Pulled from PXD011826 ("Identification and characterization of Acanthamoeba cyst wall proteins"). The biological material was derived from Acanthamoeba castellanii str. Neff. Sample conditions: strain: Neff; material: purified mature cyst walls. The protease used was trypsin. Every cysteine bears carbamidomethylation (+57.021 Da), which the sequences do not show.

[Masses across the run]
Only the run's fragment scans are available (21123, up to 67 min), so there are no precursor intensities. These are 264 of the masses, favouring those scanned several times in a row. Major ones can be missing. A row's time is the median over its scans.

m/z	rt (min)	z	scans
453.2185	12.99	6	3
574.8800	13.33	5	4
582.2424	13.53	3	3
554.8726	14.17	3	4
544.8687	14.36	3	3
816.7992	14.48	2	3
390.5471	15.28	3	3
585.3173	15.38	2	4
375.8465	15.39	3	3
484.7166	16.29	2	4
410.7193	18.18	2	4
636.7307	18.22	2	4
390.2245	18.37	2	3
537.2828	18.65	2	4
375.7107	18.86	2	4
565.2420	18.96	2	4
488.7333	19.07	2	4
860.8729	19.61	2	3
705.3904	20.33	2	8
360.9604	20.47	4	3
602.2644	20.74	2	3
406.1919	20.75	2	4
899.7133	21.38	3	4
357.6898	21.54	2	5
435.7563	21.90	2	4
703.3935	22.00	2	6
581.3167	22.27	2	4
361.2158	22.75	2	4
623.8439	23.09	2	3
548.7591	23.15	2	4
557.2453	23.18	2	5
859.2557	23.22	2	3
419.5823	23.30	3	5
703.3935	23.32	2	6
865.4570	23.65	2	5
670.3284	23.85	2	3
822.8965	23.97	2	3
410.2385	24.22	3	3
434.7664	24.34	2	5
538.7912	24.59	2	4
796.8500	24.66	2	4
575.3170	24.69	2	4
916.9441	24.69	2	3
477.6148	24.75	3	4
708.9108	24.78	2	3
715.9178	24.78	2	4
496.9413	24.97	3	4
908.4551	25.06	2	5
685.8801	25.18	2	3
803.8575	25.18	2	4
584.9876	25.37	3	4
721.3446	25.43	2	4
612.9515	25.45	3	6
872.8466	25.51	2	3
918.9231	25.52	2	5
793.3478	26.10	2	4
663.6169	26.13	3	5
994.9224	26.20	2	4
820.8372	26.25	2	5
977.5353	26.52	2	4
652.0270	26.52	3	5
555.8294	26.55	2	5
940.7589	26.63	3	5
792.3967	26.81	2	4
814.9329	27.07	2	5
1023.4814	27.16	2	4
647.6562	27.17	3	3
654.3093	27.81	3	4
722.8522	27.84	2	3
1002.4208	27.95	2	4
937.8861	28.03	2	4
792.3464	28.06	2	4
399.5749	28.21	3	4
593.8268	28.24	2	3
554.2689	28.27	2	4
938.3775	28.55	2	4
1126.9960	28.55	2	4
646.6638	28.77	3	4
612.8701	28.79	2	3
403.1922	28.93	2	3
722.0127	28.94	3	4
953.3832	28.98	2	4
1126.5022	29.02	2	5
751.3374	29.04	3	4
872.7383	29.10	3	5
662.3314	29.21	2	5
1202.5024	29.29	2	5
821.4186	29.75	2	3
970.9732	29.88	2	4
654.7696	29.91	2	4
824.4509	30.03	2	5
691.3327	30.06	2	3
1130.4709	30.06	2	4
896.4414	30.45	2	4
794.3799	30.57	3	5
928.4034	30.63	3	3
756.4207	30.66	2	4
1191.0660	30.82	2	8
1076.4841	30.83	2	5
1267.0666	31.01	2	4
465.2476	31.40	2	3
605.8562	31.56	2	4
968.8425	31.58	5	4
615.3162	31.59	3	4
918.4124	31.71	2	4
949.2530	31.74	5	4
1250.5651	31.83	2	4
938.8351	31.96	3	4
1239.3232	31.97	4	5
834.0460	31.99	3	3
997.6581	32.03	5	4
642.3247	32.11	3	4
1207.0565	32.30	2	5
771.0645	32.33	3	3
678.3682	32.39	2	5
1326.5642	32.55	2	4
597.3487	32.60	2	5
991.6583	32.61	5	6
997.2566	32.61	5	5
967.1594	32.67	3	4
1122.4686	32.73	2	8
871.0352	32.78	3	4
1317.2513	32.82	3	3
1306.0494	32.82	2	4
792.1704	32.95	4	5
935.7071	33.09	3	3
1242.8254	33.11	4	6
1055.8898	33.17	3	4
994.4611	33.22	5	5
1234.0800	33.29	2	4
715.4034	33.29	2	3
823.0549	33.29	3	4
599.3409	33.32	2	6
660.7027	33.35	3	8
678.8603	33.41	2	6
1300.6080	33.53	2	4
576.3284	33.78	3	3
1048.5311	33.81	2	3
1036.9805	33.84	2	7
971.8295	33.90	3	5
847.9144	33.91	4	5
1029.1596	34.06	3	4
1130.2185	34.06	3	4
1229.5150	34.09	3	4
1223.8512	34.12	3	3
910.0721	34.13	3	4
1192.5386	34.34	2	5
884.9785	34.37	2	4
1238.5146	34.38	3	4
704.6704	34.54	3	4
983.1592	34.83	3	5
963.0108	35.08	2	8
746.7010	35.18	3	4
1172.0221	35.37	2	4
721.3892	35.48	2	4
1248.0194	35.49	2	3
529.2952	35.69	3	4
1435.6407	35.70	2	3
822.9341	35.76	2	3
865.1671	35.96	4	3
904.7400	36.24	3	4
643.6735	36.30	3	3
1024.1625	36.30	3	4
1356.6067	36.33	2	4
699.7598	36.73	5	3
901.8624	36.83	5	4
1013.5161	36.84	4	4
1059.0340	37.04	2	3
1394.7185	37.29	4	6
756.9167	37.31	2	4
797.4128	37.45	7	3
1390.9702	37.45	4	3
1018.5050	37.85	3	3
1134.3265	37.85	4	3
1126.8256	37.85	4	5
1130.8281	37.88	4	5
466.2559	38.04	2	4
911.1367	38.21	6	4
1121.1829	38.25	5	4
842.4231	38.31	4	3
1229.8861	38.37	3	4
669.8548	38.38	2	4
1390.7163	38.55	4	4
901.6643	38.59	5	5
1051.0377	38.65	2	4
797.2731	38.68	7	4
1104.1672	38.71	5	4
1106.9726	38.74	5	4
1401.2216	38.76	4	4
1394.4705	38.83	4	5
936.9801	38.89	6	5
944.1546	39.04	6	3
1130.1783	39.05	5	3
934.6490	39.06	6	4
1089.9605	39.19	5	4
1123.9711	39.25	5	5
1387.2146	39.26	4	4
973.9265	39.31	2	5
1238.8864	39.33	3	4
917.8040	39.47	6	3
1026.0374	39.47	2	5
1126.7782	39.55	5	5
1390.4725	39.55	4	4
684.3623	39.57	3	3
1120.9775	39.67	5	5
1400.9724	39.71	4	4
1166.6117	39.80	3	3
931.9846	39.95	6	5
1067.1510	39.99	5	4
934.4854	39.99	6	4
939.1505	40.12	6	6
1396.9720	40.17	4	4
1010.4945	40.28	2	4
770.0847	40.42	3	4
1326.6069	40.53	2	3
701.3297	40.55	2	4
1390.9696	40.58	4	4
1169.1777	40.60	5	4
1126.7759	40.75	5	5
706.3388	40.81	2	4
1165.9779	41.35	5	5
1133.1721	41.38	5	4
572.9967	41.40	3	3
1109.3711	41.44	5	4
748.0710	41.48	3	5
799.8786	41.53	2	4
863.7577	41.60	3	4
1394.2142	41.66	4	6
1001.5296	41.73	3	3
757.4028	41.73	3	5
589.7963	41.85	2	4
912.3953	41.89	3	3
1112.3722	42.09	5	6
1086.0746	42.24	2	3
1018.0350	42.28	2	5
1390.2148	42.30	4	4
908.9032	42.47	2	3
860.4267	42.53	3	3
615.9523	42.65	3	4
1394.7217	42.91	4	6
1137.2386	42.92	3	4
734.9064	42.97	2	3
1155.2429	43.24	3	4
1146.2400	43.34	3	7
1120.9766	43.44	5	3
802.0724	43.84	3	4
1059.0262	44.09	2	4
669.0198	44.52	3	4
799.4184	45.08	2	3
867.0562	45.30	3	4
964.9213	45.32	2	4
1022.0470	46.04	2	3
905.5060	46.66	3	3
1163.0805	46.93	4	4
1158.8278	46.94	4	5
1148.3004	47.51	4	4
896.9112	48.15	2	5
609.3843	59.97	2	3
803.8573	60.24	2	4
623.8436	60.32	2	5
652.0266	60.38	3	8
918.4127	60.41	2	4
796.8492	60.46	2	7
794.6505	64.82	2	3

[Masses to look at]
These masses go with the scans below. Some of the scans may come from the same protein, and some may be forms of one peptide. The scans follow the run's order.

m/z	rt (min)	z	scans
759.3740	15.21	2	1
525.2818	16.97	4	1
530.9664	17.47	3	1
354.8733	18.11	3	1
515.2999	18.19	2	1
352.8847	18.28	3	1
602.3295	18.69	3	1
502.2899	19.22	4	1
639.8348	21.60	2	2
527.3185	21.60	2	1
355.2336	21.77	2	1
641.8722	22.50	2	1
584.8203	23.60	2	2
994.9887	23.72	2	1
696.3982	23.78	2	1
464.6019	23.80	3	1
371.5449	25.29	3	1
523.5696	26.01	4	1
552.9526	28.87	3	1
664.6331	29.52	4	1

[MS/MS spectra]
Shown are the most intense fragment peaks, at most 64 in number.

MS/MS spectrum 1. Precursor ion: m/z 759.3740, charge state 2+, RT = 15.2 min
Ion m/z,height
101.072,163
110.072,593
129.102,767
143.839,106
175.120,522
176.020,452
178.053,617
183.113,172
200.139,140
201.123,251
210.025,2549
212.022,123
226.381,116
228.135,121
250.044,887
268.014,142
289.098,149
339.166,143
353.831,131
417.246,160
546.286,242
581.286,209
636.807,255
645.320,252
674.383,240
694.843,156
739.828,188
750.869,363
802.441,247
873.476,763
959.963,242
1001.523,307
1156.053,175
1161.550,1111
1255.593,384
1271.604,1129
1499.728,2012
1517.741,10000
Best candidate: EVQCQAQKEIER
Est. probability: 99%
Next best: none in contention
Source protein: Uncharacterized protein (ACA1_182020, L8HA38)
Peak identities: 101.072: Q immonium; 175.120: y1; 201.123: a2; 339.166: b3-18; 417.246: y3; 546.286: y4; 581.286: y9^2+; 636.807: y10-17^2+; 645.320: y10^2+; 674.383: y5; 694.843: y11^2+; 750.869: p-17^2+; 802.441: y6; 873.476: y7; 1001.523: y8; 1161.550: y9; 1271.604: y10-18; 1517.741: p

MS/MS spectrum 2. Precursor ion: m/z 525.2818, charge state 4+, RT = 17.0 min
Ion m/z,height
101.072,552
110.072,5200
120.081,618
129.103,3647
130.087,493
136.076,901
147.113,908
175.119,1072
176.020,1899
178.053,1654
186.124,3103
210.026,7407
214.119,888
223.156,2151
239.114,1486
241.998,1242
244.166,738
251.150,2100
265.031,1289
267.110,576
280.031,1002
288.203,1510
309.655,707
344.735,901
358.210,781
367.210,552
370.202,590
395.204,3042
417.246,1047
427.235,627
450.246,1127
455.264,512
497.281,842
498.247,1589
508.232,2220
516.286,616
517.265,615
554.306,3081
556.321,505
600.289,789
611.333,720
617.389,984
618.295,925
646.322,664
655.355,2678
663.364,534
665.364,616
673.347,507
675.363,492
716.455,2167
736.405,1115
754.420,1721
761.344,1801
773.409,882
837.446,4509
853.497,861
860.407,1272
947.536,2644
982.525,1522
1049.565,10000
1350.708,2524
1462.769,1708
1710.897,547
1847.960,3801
Best candidate: HIHETIQEKEVVTHEIR
Est. probability: 99%
Next best: none in contention
Source protein: Uncharacterized protein (ACA1_182020, L8HA38)
Peak identities: 101.072: Q immonium; 110.072: H immonium; 175.119: y1; 223.156: a2; 251.150: b2; 288.203: y2; 309.655: b5^2+; 370.202: b3-18; 417.246: y3; 554.306: y4; 600.289: b5-18; 611.333: y10-18^2+; 618.295: b5; 655.355: y5; 675.363: y11-18^2+; 736.405: y6-18; 754.420: y6; 853.497: y7; 982.525: y8; 1350.708: y11-17; 1710.897: y14; 1847.960: y15

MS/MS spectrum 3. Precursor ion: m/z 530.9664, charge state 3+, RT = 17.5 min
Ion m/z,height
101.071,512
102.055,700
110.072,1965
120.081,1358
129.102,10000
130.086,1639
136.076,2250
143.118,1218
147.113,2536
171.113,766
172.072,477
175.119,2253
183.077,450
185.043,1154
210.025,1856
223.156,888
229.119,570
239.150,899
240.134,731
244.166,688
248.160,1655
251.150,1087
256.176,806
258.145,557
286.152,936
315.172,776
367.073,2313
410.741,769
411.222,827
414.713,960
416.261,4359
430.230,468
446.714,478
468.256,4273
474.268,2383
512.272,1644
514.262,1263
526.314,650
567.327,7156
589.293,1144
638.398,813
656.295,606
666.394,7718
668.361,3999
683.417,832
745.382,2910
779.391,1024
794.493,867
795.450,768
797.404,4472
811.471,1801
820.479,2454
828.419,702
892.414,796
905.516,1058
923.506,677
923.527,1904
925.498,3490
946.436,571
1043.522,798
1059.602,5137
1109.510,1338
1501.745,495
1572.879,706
Best candidate: VRPDVVKEGVTYTK
Est. probability: 99%
Next best: none in contention
Source protein: Uncharacterized protein (ACA1_182020, L8HA38)
Peak identities: 102.055: E immonium; 120.081: b2-17^2+; 129.102: y1-18; 130.086: y1-17; 136.076: Y immonium; 147.113: y1; 239.150: b2-17; 240.134: int KE-18; 248.160: y2; 256.176: b2; 258.145: int KE; 411.222: y3; 468.256: b4; 512.272: y4; 567.327: b5; 638.398: a6; 666.394: b6; 668.361: y6; 779.391: y7-18; 794.493: b7; 797.404: y7; 905.516: b8-18; 923.527: b8; 925.498: y8

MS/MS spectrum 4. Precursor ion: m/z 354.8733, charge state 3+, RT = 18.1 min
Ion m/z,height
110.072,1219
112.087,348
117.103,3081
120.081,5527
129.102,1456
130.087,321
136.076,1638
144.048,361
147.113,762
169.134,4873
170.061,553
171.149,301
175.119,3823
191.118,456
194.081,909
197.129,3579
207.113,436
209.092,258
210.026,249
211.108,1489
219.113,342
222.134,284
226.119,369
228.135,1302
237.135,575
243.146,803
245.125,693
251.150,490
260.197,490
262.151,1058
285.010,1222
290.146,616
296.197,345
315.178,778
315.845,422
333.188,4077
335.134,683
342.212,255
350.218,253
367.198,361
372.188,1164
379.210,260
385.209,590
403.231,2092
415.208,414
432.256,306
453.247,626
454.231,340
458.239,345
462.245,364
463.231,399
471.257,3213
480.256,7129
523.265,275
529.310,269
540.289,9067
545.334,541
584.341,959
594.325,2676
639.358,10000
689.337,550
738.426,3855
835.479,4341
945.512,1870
Best candidate: VQPVVHIDR
Est. probability: 99%
Next best: none in contention
Source protein: Uncharacterized protein (ACA1_182020, L8HA38)
Peak identities: 110.072: H immonium; 112.087: R-17 immonium; 169.134: int PV-28; 175.119: y1; 197.129: int PV; 211.108: b2-17; 226.119: int QP; 228.135: b2; 237.135: int VH; 251.150: int HI; 290.146: y2; 296.197: int PVV; 350.218: int VHI; 403.231: y3; 523.265: y4-17; 540.289: y4; 639.358: y5; 738.426: y6; 835.479: y7

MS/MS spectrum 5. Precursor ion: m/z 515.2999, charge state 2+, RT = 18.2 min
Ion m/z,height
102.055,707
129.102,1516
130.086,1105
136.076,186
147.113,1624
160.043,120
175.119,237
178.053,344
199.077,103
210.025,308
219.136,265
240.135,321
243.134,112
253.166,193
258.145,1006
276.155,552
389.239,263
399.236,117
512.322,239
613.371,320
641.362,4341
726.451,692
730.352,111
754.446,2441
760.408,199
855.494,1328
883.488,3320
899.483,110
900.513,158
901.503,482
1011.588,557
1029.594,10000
Best candidate: IREIEIEK
Est. probability: 99%
Next best: none in contention
Source protein: Uncharacterized protein (ACA1_182020, L8HA38)
Peak identities: 102.055: E immonium; 129.102: y1-18; 130.086: y1-17; 147.113: y1; 243.134: int EI; 253.166: b2-17; 258.145: y2-18; 276.155: y2; 389.239: y3; 399.236: b3; 512.322: b4; 613.371: a5; 641.362: b5; 726.451: a6; 754.446: b6; 760.408: y6; 855.494: a7; 883.488: b7; 899.483: y7-17; 1029.594: p

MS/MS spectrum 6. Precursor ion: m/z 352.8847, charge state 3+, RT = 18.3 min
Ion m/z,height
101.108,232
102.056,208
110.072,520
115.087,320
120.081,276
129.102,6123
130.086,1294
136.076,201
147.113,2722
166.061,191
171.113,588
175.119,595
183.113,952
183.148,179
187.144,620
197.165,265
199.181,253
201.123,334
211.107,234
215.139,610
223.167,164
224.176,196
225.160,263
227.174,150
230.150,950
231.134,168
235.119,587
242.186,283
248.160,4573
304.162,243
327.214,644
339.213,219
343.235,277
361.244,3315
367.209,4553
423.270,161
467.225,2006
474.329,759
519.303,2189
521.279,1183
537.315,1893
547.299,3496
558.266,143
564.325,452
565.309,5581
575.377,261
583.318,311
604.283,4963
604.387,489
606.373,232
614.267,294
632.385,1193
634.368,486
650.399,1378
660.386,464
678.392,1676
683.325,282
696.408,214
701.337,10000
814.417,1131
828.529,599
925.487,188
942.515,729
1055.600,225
Best candidate: EVRPTLITK
Est. probability: 99%
Next best: none in contention
Source protein: Uncharacterized protein (ACA1_182020, L8HA38)
Peak identities: 101.108: K immonium; 102.056: a1; 129.102: y1-18; 130.086: y1-17; 147.113: y1; 201.123: a2; 211.107: b2-18; 230.150: y2-18; 231.134: y2-17; 248.160: y2; 343.235: y3-18; 361.244: y3; 367.209: b3-18; 474.329: y4; 565.309: b5-18; 575.377: y5; 583.318: b5; 678.392: b6-18; 696.408: b6; 828.529: y7

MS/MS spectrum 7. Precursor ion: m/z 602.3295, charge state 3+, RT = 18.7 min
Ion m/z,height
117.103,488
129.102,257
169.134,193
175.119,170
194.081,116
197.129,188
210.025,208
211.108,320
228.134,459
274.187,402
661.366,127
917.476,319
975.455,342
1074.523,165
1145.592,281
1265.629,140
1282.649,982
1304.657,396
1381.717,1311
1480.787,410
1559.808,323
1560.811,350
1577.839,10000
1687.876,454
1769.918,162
Against scan 4, the neutral mass is about 742.37 Da heavier. Shared peaks include that scan's b2 and y1. Shifted by that mass: that scan's y3 to 1145.592 (y9 here), y4 to 1282.649 (y10 here), y5 to 1381.717 (y11 here), y6 to 1480.787 (y12 here), y7 to 1577.839 (y13 here).
Best candidate: VQPVVHIDREQTEVR
Est. probability: 99%
Next best: none in contention
Source protein: Uncharacterized protein (ACA1_182020, L8HA38)
Peak identities: 169.134: int PV-28; 175.119: y1; 197.129: int PV; 211.108: b2-17; 228.134: b2; 274.187: y2; 661.366: int PVVHID; 917.476: y7; 1145.592: y9; 1265.629: y10-17; 1282.649: y10; 1381.717: y11; 1480.787: y12; 1560.811: y13-17; 1577.839: y13; 1687.876: y14-18

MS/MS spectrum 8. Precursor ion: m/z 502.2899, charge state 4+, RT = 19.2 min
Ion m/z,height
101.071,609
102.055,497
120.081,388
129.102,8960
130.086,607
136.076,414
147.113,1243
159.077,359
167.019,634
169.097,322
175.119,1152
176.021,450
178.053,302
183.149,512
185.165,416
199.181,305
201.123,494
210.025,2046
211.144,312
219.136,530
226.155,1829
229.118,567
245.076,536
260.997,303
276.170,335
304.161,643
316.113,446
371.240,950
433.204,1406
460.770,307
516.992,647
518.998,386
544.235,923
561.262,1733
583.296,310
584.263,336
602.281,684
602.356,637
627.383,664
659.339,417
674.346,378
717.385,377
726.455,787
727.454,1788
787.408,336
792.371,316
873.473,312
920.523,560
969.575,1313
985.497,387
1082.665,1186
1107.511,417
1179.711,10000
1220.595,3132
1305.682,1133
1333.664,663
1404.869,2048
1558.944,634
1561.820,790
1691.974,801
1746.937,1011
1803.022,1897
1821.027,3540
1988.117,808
Best candidate: GKEDATPKPLLGRPTANLK
Est. probability: 90%
Next best: none in contention
Source protein: Obg-like ATPase 1 (ACA1_267140, L8H2J6)
Peak identities: 102.055: E immonium; 129.102: y1-18; 130.086: y1-17; 147.113: y1; 169.097: b2-17; 316.113: int EDA; 584.263: b6-18; 602.281: b6; 969.575: y9; 1082.665: y10; 1179.711: y11; 1404.869: y13; 1558.944: y15-18; 1691.974: y16; 1746.937: b17; 1803.022: y17-18; 1821.027: y17

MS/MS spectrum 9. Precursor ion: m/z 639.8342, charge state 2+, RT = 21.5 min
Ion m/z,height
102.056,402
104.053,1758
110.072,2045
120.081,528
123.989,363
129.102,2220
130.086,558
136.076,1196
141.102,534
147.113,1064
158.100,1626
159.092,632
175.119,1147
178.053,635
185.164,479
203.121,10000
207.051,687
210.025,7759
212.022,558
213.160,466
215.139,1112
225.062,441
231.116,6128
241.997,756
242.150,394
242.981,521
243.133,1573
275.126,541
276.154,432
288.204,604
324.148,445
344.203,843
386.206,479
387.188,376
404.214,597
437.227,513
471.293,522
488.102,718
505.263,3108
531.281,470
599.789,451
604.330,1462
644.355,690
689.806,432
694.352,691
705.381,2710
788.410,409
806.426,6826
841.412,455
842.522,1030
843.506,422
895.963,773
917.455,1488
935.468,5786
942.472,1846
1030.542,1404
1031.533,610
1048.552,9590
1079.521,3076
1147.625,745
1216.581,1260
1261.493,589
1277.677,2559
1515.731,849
Best candidate: MVLETTVTQEK
Est. probability: 99%
Next best: none in contention
Source protein: Uncharacterized protein (ACA1_182020, L8HA38)
Peak identities: 102.056: E immonium; 104.053: M immonium; 129.102: y1-18; 130.086: y1-17; 147.113: y1; 185.164: int VL-28; 203.121: a2; 213.160: int VL; 215.139: int LE-28; 231.116: b2; 243.133: int LE; 276.154: y2; 344.203: b3; 386.206: y3-18; 387.188: y3-17; 404.214: y3; 505.263: y4; 604.330: y5; 705.381: y6; 788.410: y7-18; 806.426: y7; 917.455: y8-18; 935.468: y8; 1030.542: y9-18; 1031.533: y9-17; 1048.552: y9; 1147.625: y10

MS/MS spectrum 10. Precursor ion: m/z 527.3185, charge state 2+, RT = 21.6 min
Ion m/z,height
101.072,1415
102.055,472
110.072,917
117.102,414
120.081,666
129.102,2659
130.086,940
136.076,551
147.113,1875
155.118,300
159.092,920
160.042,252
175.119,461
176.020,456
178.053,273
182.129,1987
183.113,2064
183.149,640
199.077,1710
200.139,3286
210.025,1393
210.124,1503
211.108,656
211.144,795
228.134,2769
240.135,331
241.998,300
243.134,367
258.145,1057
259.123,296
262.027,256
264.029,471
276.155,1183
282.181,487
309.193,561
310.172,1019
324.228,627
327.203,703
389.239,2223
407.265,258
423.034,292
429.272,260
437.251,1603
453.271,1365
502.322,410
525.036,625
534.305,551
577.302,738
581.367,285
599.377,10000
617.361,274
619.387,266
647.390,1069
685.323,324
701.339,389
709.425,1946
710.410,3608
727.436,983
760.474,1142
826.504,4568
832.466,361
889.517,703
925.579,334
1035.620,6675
Best candidate: QVVQPILEK
Est. probability: 99%
Next best: none in contention
Source protein: Uncharacterized protein (ACA1_182020, L8HA38)
Peak identities: 101.072: a1; 102.055: E immonium; 129.102: y1-18; 130.086: y1-17; 147.113: y1; 183.149: int PI-28; 200.139: a2; 210.124: b2-18; 211.108: b2-17; 211.144: int PI; 228.134: b2; 243.134: int LE; 258.145: y2-18; 276.155: y2; 309.193: b3-18; 310.172: b3-17; 324.228: int PIL; 327.203: b3; 389.239: y3; 437.251: b4-18; 453.271: int PILE; 502.322: y4; 534.305: b5-18; 581.367: y5-18; 599.377: y5; 647.390: b6-18; 709.425: y6-18; 710.410: y6-17; 727.436: y6; 760.474: b7-18; 826.504: y7; 889.517: b8-18; 925.579: y8

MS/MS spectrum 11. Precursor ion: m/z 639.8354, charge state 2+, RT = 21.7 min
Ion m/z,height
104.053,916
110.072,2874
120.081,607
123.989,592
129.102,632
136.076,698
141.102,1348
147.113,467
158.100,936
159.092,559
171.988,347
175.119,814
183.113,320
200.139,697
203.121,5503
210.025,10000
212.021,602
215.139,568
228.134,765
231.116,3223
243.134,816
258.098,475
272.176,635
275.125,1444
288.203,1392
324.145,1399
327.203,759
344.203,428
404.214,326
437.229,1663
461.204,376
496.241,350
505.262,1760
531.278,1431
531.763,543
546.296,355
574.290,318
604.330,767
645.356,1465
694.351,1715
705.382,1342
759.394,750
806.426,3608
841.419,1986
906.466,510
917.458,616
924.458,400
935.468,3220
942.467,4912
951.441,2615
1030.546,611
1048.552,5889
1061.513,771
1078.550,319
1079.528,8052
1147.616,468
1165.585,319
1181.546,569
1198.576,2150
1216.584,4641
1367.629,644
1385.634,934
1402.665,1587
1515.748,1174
Same precursor as scan 9 and at about the same time. Shared peaks include scan 9's y3, y4, y5, y6, y7, y8, y9 and y10.
Best candidate: MVLETTVTQEK
Est. probability: 99%
Next best: none in contention
Source protein: Uncharacterized protein (ACA1_182020, L8HA38)
Peak identities: 104.053: M immonium; 129.102: y1-18; 147.113: y1; 203.121: a2; 231.116: b2; 344.203: b3; 404.214: y3; 505.262: y4; 546.296: a5; 574.290: b5; 604.330: y5; 705.382: y6; 806.426: y7; 917.458: y8-18; 935.468: y8; 1030.546: y9-18; 1048.552: y9; 1147.616: y10

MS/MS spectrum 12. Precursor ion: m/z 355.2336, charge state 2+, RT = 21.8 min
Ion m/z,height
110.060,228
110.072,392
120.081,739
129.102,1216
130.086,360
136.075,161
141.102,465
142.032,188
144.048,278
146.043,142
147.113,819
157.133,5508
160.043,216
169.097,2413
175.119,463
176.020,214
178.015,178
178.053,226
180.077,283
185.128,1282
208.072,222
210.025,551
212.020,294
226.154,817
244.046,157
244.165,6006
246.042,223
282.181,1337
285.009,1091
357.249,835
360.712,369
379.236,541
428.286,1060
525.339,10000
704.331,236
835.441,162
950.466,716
Best candidate: ALPAIPK
Est. probability: 99%
Next best: none in contention
Source protein: Obg-like ATPase 1 (ACA1_267140, L8H2J6)
Peak identities: 129.102: y1-18; 130.086: y1-17; 141.102: int PA-28; 147.113: y1; 157.133: a2; 169.097: int PA; 185.128: b2; 226.154: y2-18; 244.165: y2; 282.181: b3; 357.249: y3; 379.236: int PAIP; 428.286: y4; 525.339: y5

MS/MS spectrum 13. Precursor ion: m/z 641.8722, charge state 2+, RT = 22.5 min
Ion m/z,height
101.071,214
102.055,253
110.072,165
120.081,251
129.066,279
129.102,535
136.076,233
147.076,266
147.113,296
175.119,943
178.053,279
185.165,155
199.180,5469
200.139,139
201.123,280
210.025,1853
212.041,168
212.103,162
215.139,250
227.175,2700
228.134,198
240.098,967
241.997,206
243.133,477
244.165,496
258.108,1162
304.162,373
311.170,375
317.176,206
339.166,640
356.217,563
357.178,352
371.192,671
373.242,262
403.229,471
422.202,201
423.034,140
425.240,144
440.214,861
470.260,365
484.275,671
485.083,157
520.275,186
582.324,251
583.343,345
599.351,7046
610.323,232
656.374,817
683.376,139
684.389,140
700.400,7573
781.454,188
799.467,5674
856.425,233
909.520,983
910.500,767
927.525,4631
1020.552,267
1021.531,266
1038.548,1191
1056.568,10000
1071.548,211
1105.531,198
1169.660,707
Best candidate: IIEQVTPVVER
Est. probability: 99%
Next best: none in contention
Source protein: Uncharacterized protein (ACA1_182020, L8HA38)
Peak identities: 101.071: Q immonium; 102.055: E immonium; 175.119: y1; 199.180: a2; 200.139: int QV-28; 201.123: int VT; 215.139: int IE-28; 227.175: b2; 228.134: int QV; 240.098: int EQ-18; 243.133: int IE; 258.108: int EQ; 304.162: y2; 339.166: int EQV-18; 356.217: b3; 357.178: int EQV; 371.192: int IEQ; 403.229: y3; 425.240: int PVVE; 470.260: int IEQV; 484.275: b4; 520.275: y9-17^2+; 582.324: y5-17; 583.343: b5; 599.351: y5; 683.376: y6-17; 684.389: b6; 700.400: y6; 799.467: y7; 909.520: y8-18; 910.500: y8-17; 927.525: y8; 1038.548: y9-18; 1056.568: y9; 1169.660: y10

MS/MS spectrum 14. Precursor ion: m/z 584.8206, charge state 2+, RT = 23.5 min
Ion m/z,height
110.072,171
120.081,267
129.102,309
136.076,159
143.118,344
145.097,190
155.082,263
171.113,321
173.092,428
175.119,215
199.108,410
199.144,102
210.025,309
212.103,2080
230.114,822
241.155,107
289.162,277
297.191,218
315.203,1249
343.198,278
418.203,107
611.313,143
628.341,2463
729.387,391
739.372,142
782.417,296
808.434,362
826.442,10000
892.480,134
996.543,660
Best candidate: ATGLPTPLEGGR
Est. probability: 99%
Next best: none in contention
Source protein: Uncharacterized protein (ACA1_182020, L8HA38)
Peak identities: 143.118: int GL-28; 145.097: a2; 155.082: b2-18; 171.113: int GL; 173.092: b2; 175.119: y1; 199.108: int PT; 212.103: b3-18; 230.114: b3; 289.162: y3; 315.203: a4; 343.198: b4; 418.203: y4; 611.313: y6-17; 628.341: y6; 729.387: y7; 808.434: y8-18; 826.442: y8; 996.543: y10

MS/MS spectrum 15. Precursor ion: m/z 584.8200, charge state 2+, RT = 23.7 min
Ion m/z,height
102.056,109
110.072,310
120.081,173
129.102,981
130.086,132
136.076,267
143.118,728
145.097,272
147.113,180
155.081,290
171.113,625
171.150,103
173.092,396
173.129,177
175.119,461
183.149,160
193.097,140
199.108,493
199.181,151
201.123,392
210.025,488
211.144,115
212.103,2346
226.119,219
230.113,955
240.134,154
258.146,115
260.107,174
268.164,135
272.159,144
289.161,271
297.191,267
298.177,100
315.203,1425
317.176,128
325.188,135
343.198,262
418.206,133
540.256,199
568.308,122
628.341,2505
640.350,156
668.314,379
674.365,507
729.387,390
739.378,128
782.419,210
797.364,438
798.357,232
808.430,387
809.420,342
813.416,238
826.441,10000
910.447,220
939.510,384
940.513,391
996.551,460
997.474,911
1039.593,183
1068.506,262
The same precursor as scan 14 and at about the same time. The peaks in common include scan 14's b4, y1, y3, y4, y6, y7, y8 and y10.
Best candidate: ATGLPTPLEGGR
Est. probability: 99%
Next best: none in contention
Source protein: Uncharacterized protein (ACA1_182020, L8HA38)
Peak identities: 102.056: E immonium; 143.118: int GL-28; 145.097: a2; 155.081: b2-18; 171.113: int GL; 173.092: b2; 175.119: y1; 183.149: int LP-28; 199.108: int PT; 211.144: int LP; 212.103: b3-18; 230.113: b3; 268.164: int GLP; 272.159: int TGL; 289.161: y3; 315.203: a4; 325.188: b4-18; 343.198: b4; 418.206: y4; 628.341: y6; 729.387: y7; 808.430: y8-18; 809.420: y8-17; 826.441: y8; 996.551: y10

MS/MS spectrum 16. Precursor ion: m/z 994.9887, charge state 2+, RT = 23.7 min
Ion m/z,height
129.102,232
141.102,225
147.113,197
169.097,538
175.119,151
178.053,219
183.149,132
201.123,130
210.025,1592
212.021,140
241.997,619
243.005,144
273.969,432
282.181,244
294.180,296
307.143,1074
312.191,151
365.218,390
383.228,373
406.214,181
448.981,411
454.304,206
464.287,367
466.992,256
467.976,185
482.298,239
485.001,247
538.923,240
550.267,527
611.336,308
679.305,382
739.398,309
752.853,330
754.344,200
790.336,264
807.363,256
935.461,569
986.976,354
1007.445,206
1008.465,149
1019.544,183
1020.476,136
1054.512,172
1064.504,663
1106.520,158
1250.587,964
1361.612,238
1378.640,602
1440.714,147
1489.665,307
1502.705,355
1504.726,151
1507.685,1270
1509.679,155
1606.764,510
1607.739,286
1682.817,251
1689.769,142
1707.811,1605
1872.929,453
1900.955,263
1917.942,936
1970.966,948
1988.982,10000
Best candidate: APITVEQWEKQEGSVCK
Est. probability: 99%
Next best: none in contention
Source protein: Uncharacterized protein (ACA1_182020, L8HA38)
Peak identities: 129.102: y1-18; 141.102: a2; 147.113: y1; 169.097: b2; 201.123: int TV; 282.181: b3; 294.180: int PIT-18; 307.143: y2; 312.191: int PIT; 365.218: b4-18; 383.228: b4; 406.214: y3; 454.304: a5; 464.287: b5-18; 482.298: b5; 550.267: y5; 611.336: b6; 679.305: y6; 739.398: b7; 754.344: y12^2+; 790.336: y7-17; 807.363: y7; 935.461: y8; 1054.512: b9; 1064.504: y9; 1250.587: y10; 1361.612: y11-17; 1378.640: y11; 1489.665: y12-18; 1507.685: y12; 1606.764: y13; 1682.817: b15; 1689.769: y14-18; 1707.811: y14; 1917.942: y16; 1988.982: p

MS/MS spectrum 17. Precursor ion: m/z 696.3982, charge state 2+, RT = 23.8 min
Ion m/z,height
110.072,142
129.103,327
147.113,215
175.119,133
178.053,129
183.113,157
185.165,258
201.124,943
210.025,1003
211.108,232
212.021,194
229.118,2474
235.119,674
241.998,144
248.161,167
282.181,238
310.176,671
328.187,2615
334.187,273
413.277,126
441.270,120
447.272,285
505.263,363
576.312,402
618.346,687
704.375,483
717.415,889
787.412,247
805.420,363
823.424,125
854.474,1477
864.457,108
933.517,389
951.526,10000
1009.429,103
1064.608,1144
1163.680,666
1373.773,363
Best candidate: EVVIPHVIEQTK
Est. probability: 99%
Next best: none in contention
Source protein: Uncharacterized protein (ACA1_182020, L8HA38)
Peak identities: 110.072: H immonium; 129.103: y1-18; 147.113: y1; 201.124: a2; 211.108: b2-18; 229.118: b2; 235.119: int PH; 248.161: y2; 310.176: b3-18; 328.187: b3; 334.187: int PHV; 413.277: a4; 441.270: b4; 447.272: int VIPH; 505.263: y4; 576.312: int PHVIE; 618.346: y5; 704.375: int PHVIEQ; 717.415: y6; 854.474: y7; 933.517: y8-18; 951.526: y8; 1064.608: y9; 1163.680: y10

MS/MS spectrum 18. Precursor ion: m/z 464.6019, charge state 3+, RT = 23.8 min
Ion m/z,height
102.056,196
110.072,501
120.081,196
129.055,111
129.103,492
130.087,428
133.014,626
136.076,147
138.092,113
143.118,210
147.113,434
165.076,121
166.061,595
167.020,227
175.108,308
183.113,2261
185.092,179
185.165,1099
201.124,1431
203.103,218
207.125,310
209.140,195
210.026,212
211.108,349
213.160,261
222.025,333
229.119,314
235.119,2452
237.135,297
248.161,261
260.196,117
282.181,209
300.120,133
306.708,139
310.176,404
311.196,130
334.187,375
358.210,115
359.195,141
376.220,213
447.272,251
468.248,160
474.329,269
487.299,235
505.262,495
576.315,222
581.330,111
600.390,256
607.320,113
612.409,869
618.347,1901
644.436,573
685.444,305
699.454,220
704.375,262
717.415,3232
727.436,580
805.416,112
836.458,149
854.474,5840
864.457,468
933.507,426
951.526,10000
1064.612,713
Same neutral mass as scan 17, in a different charge state and at about the same time. Shared peaks include scan 17's y1, y2, y4, y5, y6, y7, y8 and y9.
Best candidate: EVVIPHVIEQTK
Est. probability: 99%
Next best: none in contention
Source protein: Uncharacterized protein (ACA1_182020, L8HA38)
Peak identities: 102.056: a1; 110.072: H immonium; 129.103: y1-18; 130.087: y1-17; 147.113: y1; 185.165: int VI-28; 201.124: a2; 207.125: int PH-28; 209.140: int HV-28; 211.108: b2-18; 213.160: int VI; 229.119: b2; 235.119: int PH; 237.135: int HV; 248.161: y2; 310.176: b3-18; 334.187: int PHV; 358.210: y3-18; 359.195: y3-17; 376.220: y3; 447.272: int VIPH; 505.262: y4; 576.315: int PHVIE; 618.347: y5; 704.375: int PHVIEQ; 717.415: y6; 836.458: y7-18; 854.474: y7; 951.526: y8; 1064.612: y9

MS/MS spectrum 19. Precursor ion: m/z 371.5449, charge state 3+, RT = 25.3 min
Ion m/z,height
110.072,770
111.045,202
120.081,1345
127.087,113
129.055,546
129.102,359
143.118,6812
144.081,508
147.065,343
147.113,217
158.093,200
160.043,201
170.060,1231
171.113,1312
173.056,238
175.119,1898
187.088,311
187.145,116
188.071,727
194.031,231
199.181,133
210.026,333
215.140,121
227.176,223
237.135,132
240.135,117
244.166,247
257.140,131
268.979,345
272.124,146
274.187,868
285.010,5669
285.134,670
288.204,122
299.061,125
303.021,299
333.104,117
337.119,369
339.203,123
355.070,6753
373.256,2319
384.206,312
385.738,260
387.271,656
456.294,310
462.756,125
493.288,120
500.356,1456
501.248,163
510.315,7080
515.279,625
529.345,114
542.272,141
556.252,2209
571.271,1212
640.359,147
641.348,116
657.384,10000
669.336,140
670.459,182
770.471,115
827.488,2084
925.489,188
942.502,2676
Best candidate: AVDGIFHVVR
Est. probability: 99%
Next best: none in contention
Source protein: Obg-like ATPase 1 (ACA1_267140, L8H2J6)
Peak identities: 110.072: H immonium; 120.081: F immonium; 143.118: a2; 158.093: y1-17; 171.113: b2; 173.056: int DG; 175.119: y1; 237.135: int HV; 257.140: int FH-28; 272.124: int VDG; 274.187: y2; 285.134: int FH; 373.256: y3; 384.206: int FHV; 385.738: y6^2+; 462.756: y8-18^2+; 493.288: y4-17; 510.315: y4; 640.359: y5-17; 657.384: y5; 770.471: y6; 827.488: y7; 925.489: y8-17

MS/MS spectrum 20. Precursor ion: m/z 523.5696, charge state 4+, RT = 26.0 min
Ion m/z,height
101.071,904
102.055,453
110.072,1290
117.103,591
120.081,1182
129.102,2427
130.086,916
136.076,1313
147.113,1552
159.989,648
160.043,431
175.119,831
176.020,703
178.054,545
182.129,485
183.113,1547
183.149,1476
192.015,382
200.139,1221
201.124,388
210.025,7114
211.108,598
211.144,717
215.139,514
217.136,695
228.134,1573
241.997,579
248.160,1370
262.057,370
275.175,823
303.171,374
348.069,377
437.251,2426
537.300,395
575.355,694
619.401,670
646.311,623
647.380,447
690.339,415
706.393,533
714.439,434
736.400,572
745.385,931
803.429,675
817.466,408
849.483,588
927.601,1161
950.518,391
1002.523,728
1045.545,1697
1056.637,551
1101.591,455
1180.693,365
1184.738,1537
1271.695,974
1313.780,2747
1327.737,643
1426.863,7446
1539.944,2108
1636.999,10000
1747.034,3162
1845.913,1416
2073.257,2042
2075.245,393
Compared with scan 10, the neutral mass is about 1037.63 Da heavier. Shared peaks include scan 10's b2 and y1. Moved by the same mass: scan 10's y2 to 1313.780 (y11 here), y3 to 1426.863 (y12 here), y4 to 1539.944 (y13 here), y5 to 1636.999 (y14 here).
Best candidate: QVVQPILEKEVRPTLITK
Est. probability: 99%
Next best: none in contention
Source protein: Uncharacterized protein (ACA1_182020, L8HA38)
Peak identities: 101.071: a1; 102.055: E immonium; 129.102: y1-18; 130.086: y1-17; 147.113: y1; 183.149: int PI-28; 200.139: a2; 211.108: b2-17; 211.144: int PI; 215.139: int TL; 228.134: b2; 248.160: y2; 437.251: b4-18; 927.601: y8; 1056.637: y9; 1184.738: y10; 1313.780: y11; 1426.863: y12; 1539.944: y13; 1636.999: y14; 1747.034: y15-18

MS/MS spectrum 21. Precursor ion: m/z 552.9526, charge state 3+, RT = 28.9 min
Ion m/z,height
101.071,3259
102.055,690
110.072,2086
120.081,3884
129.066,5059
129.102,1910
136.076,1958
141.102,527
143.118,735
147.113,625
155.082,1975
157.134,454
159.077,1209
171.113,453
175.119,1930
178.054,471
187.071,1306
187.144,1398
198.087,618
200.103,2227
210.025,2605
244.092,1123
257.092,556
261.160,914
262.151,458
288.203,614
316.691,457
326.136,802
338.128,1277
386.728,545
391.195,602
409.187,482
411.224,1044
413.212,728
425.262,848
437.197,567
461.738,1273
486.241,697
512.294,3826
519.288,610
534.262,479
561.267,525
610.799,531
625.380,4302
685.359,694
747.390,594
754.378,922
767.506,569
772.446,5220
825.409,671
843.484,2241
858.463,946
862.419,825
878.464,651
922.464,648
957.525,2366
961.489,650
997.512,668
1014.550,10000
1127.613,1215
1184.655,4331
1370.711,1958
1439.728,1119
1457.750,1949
Best candidate: GAASGEGLGNAFLSHIR
Est. probability: 99%
Next best: none in contention
Source protein: Obg-like ATPase 1 (ACA1_267140, L8H2J6)
Peak identities: 101.071: a2; 102.055: E immonium; 110.072: H immonium; 120.081: F immonium; 129.066: b2; 143.118: int GL-28; 159.077: int AS; 171.113: int GL; 175.119: y1; 187.071: int GE; 200.103: b3; 244.092: int GEG; 261.160: int FL; 288.203: y2; 386.728: y6^2+; 425.262: y3; 512.294: y4; 625.380: y5; 772.446: y6; 843.484: y7; 957.525: y8; 1014.550: y9; 1184.655: y11; 1370.711: y13; 1439.728: y14-18; 1457.750: y14

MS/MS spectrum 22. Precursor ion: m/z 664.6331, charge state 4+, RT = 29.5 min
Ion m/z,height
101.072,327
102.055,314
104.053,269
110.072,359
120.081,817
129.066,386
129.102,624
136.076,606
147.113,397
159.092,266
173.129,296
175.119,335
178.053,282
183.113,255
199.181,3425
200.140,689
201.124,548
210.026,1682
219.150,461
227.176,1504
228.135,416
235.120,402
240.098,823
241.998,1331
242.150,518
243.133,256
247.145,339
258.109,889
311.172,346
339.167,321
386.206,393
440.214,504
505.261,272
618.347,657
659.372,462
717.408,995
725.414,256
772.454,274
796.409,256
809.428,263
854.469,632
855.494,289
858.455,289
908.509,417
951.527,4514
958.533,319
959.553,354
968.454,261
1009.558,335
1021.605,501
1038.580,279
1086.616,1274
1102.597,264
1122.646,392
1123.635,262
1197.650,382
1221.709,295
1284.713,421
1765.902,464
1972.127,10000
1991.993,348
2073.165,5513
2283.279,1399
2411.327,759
Compared with scan 18, the neutral mass is about 1263.72 Da heavier. The peaks in common include scan 18's y1, y4, y5, y6, y7 and y8.
Best candidate: IIEQVTPVVEREVVIPHVIEQTK
Est. probability: 90%
Next best: none in contention
Source protein: Uncharacterized protein (ACA1_182020, L8HA38)
Peak identities: 101.072: Q immonium; 102.055: E immonium; 110.072: H immonium; 129.102: y1-18; 147.113: y1; 173.129: int VT-28; 183.113: int VT-18; 199.181: a2; 200.140: int QV-28; 201.124: int VT; 227.176: b2; 228.135: int QV; 235.120: int PH; 240.098: int EQ-18; 243.133: int IE; 258.109: int EQ; 505.261: y4; 618.347: y5; 717.408: y6; 854.469: y7; 951.527: y8; 1086.616: y19^2+; 1972.127: y17; 2073.165: y18; 2283.279: y20-17; 2411.327: y21-18

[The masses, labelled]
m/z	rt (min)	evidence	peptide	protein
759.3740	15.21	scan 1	EVQCQAQKEIER	Uncharacterized protein (L8HA38)
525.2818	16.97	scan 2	HIHETIQEKEVVTHEIR	Uncharacterized protein (L8HA38)
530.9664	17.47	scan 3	VRPDVVKEGVTYTK	Uncharacterized protein (L8HA38)
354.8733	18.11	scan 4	VQPVVHIDR	Uncharacterized protein (L8HA38)
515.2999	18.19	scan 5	IREIEIEK	Uncharacterized protein (L8HA38)
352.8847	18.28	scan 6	EVRPTLITK	Uncharacterized protein (L8HA38)
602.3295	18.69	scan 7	VQPVVHIDREQTEVR	Uncharacterized protein (L8HA38)
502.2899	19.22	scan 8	GKEDATPKPLLGRPTANLK	Obg-like ATPase 1 (L8H2J6)
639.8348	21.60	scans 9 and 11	MVLETTVTQEK	Uncharacterized protein (L8HA38)
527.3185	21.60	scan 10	QVVQPILEK	Uncharacterized protein (L8HA38)
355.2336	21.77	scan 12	ALPAIPK	Obg-like ATPase 1 (L8H2J6)
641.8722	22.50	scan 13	IIEQVTPVVER	Uncharacterized protein (L8HA38)
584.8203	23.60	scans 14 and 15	ATGLPTPLEGGR	Uncharacterized protein (L8HA38)
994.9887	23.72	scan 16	APITVEQWEKQEGSVCK	Uncharacterized protein (L8HA38)
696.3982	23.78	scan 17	EVVIPHVIEQTK	Uncharacterized protein (L8HA38)
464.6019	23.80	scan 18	EVVIPHVIEQTK	Uncharacterized protein (L8HA38)
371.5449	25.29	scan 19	AVDGIFHVVR	Obg-like ATPase 1 (L8H2J6)
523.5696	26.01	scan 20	QVVQPILEKEVRPTLITK	Uncharacterized protein (L8HA38)
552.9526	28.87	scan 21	GAASGEGLGNAFLSHIR	Obg-like ATPase 1 (L8H2J6)
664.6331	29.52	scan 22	IIEQVTPVVEREVVIPHVIEQTK	Uncharacterized protein (L8HA38)

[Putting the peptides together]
- Scans 1, 2, 3, 4, 5, 6, 7, 9, 10, 11, 13, 14, 15, 16, 17, 18, 20 and 22: 15 peptides of Uncharacterized protein (ACA1_182020, L8HA38). These scans cover residues 26-103, 117-128 and 164-220 of its 226 residues.
- Scans 8, 12, 19 and 21: 4 peptides of Obg-like ATPase 1 (ACA1_267140, L8H2J6). These scans cover residues 4-22, 97-123 and 286-292 of its 395 residues.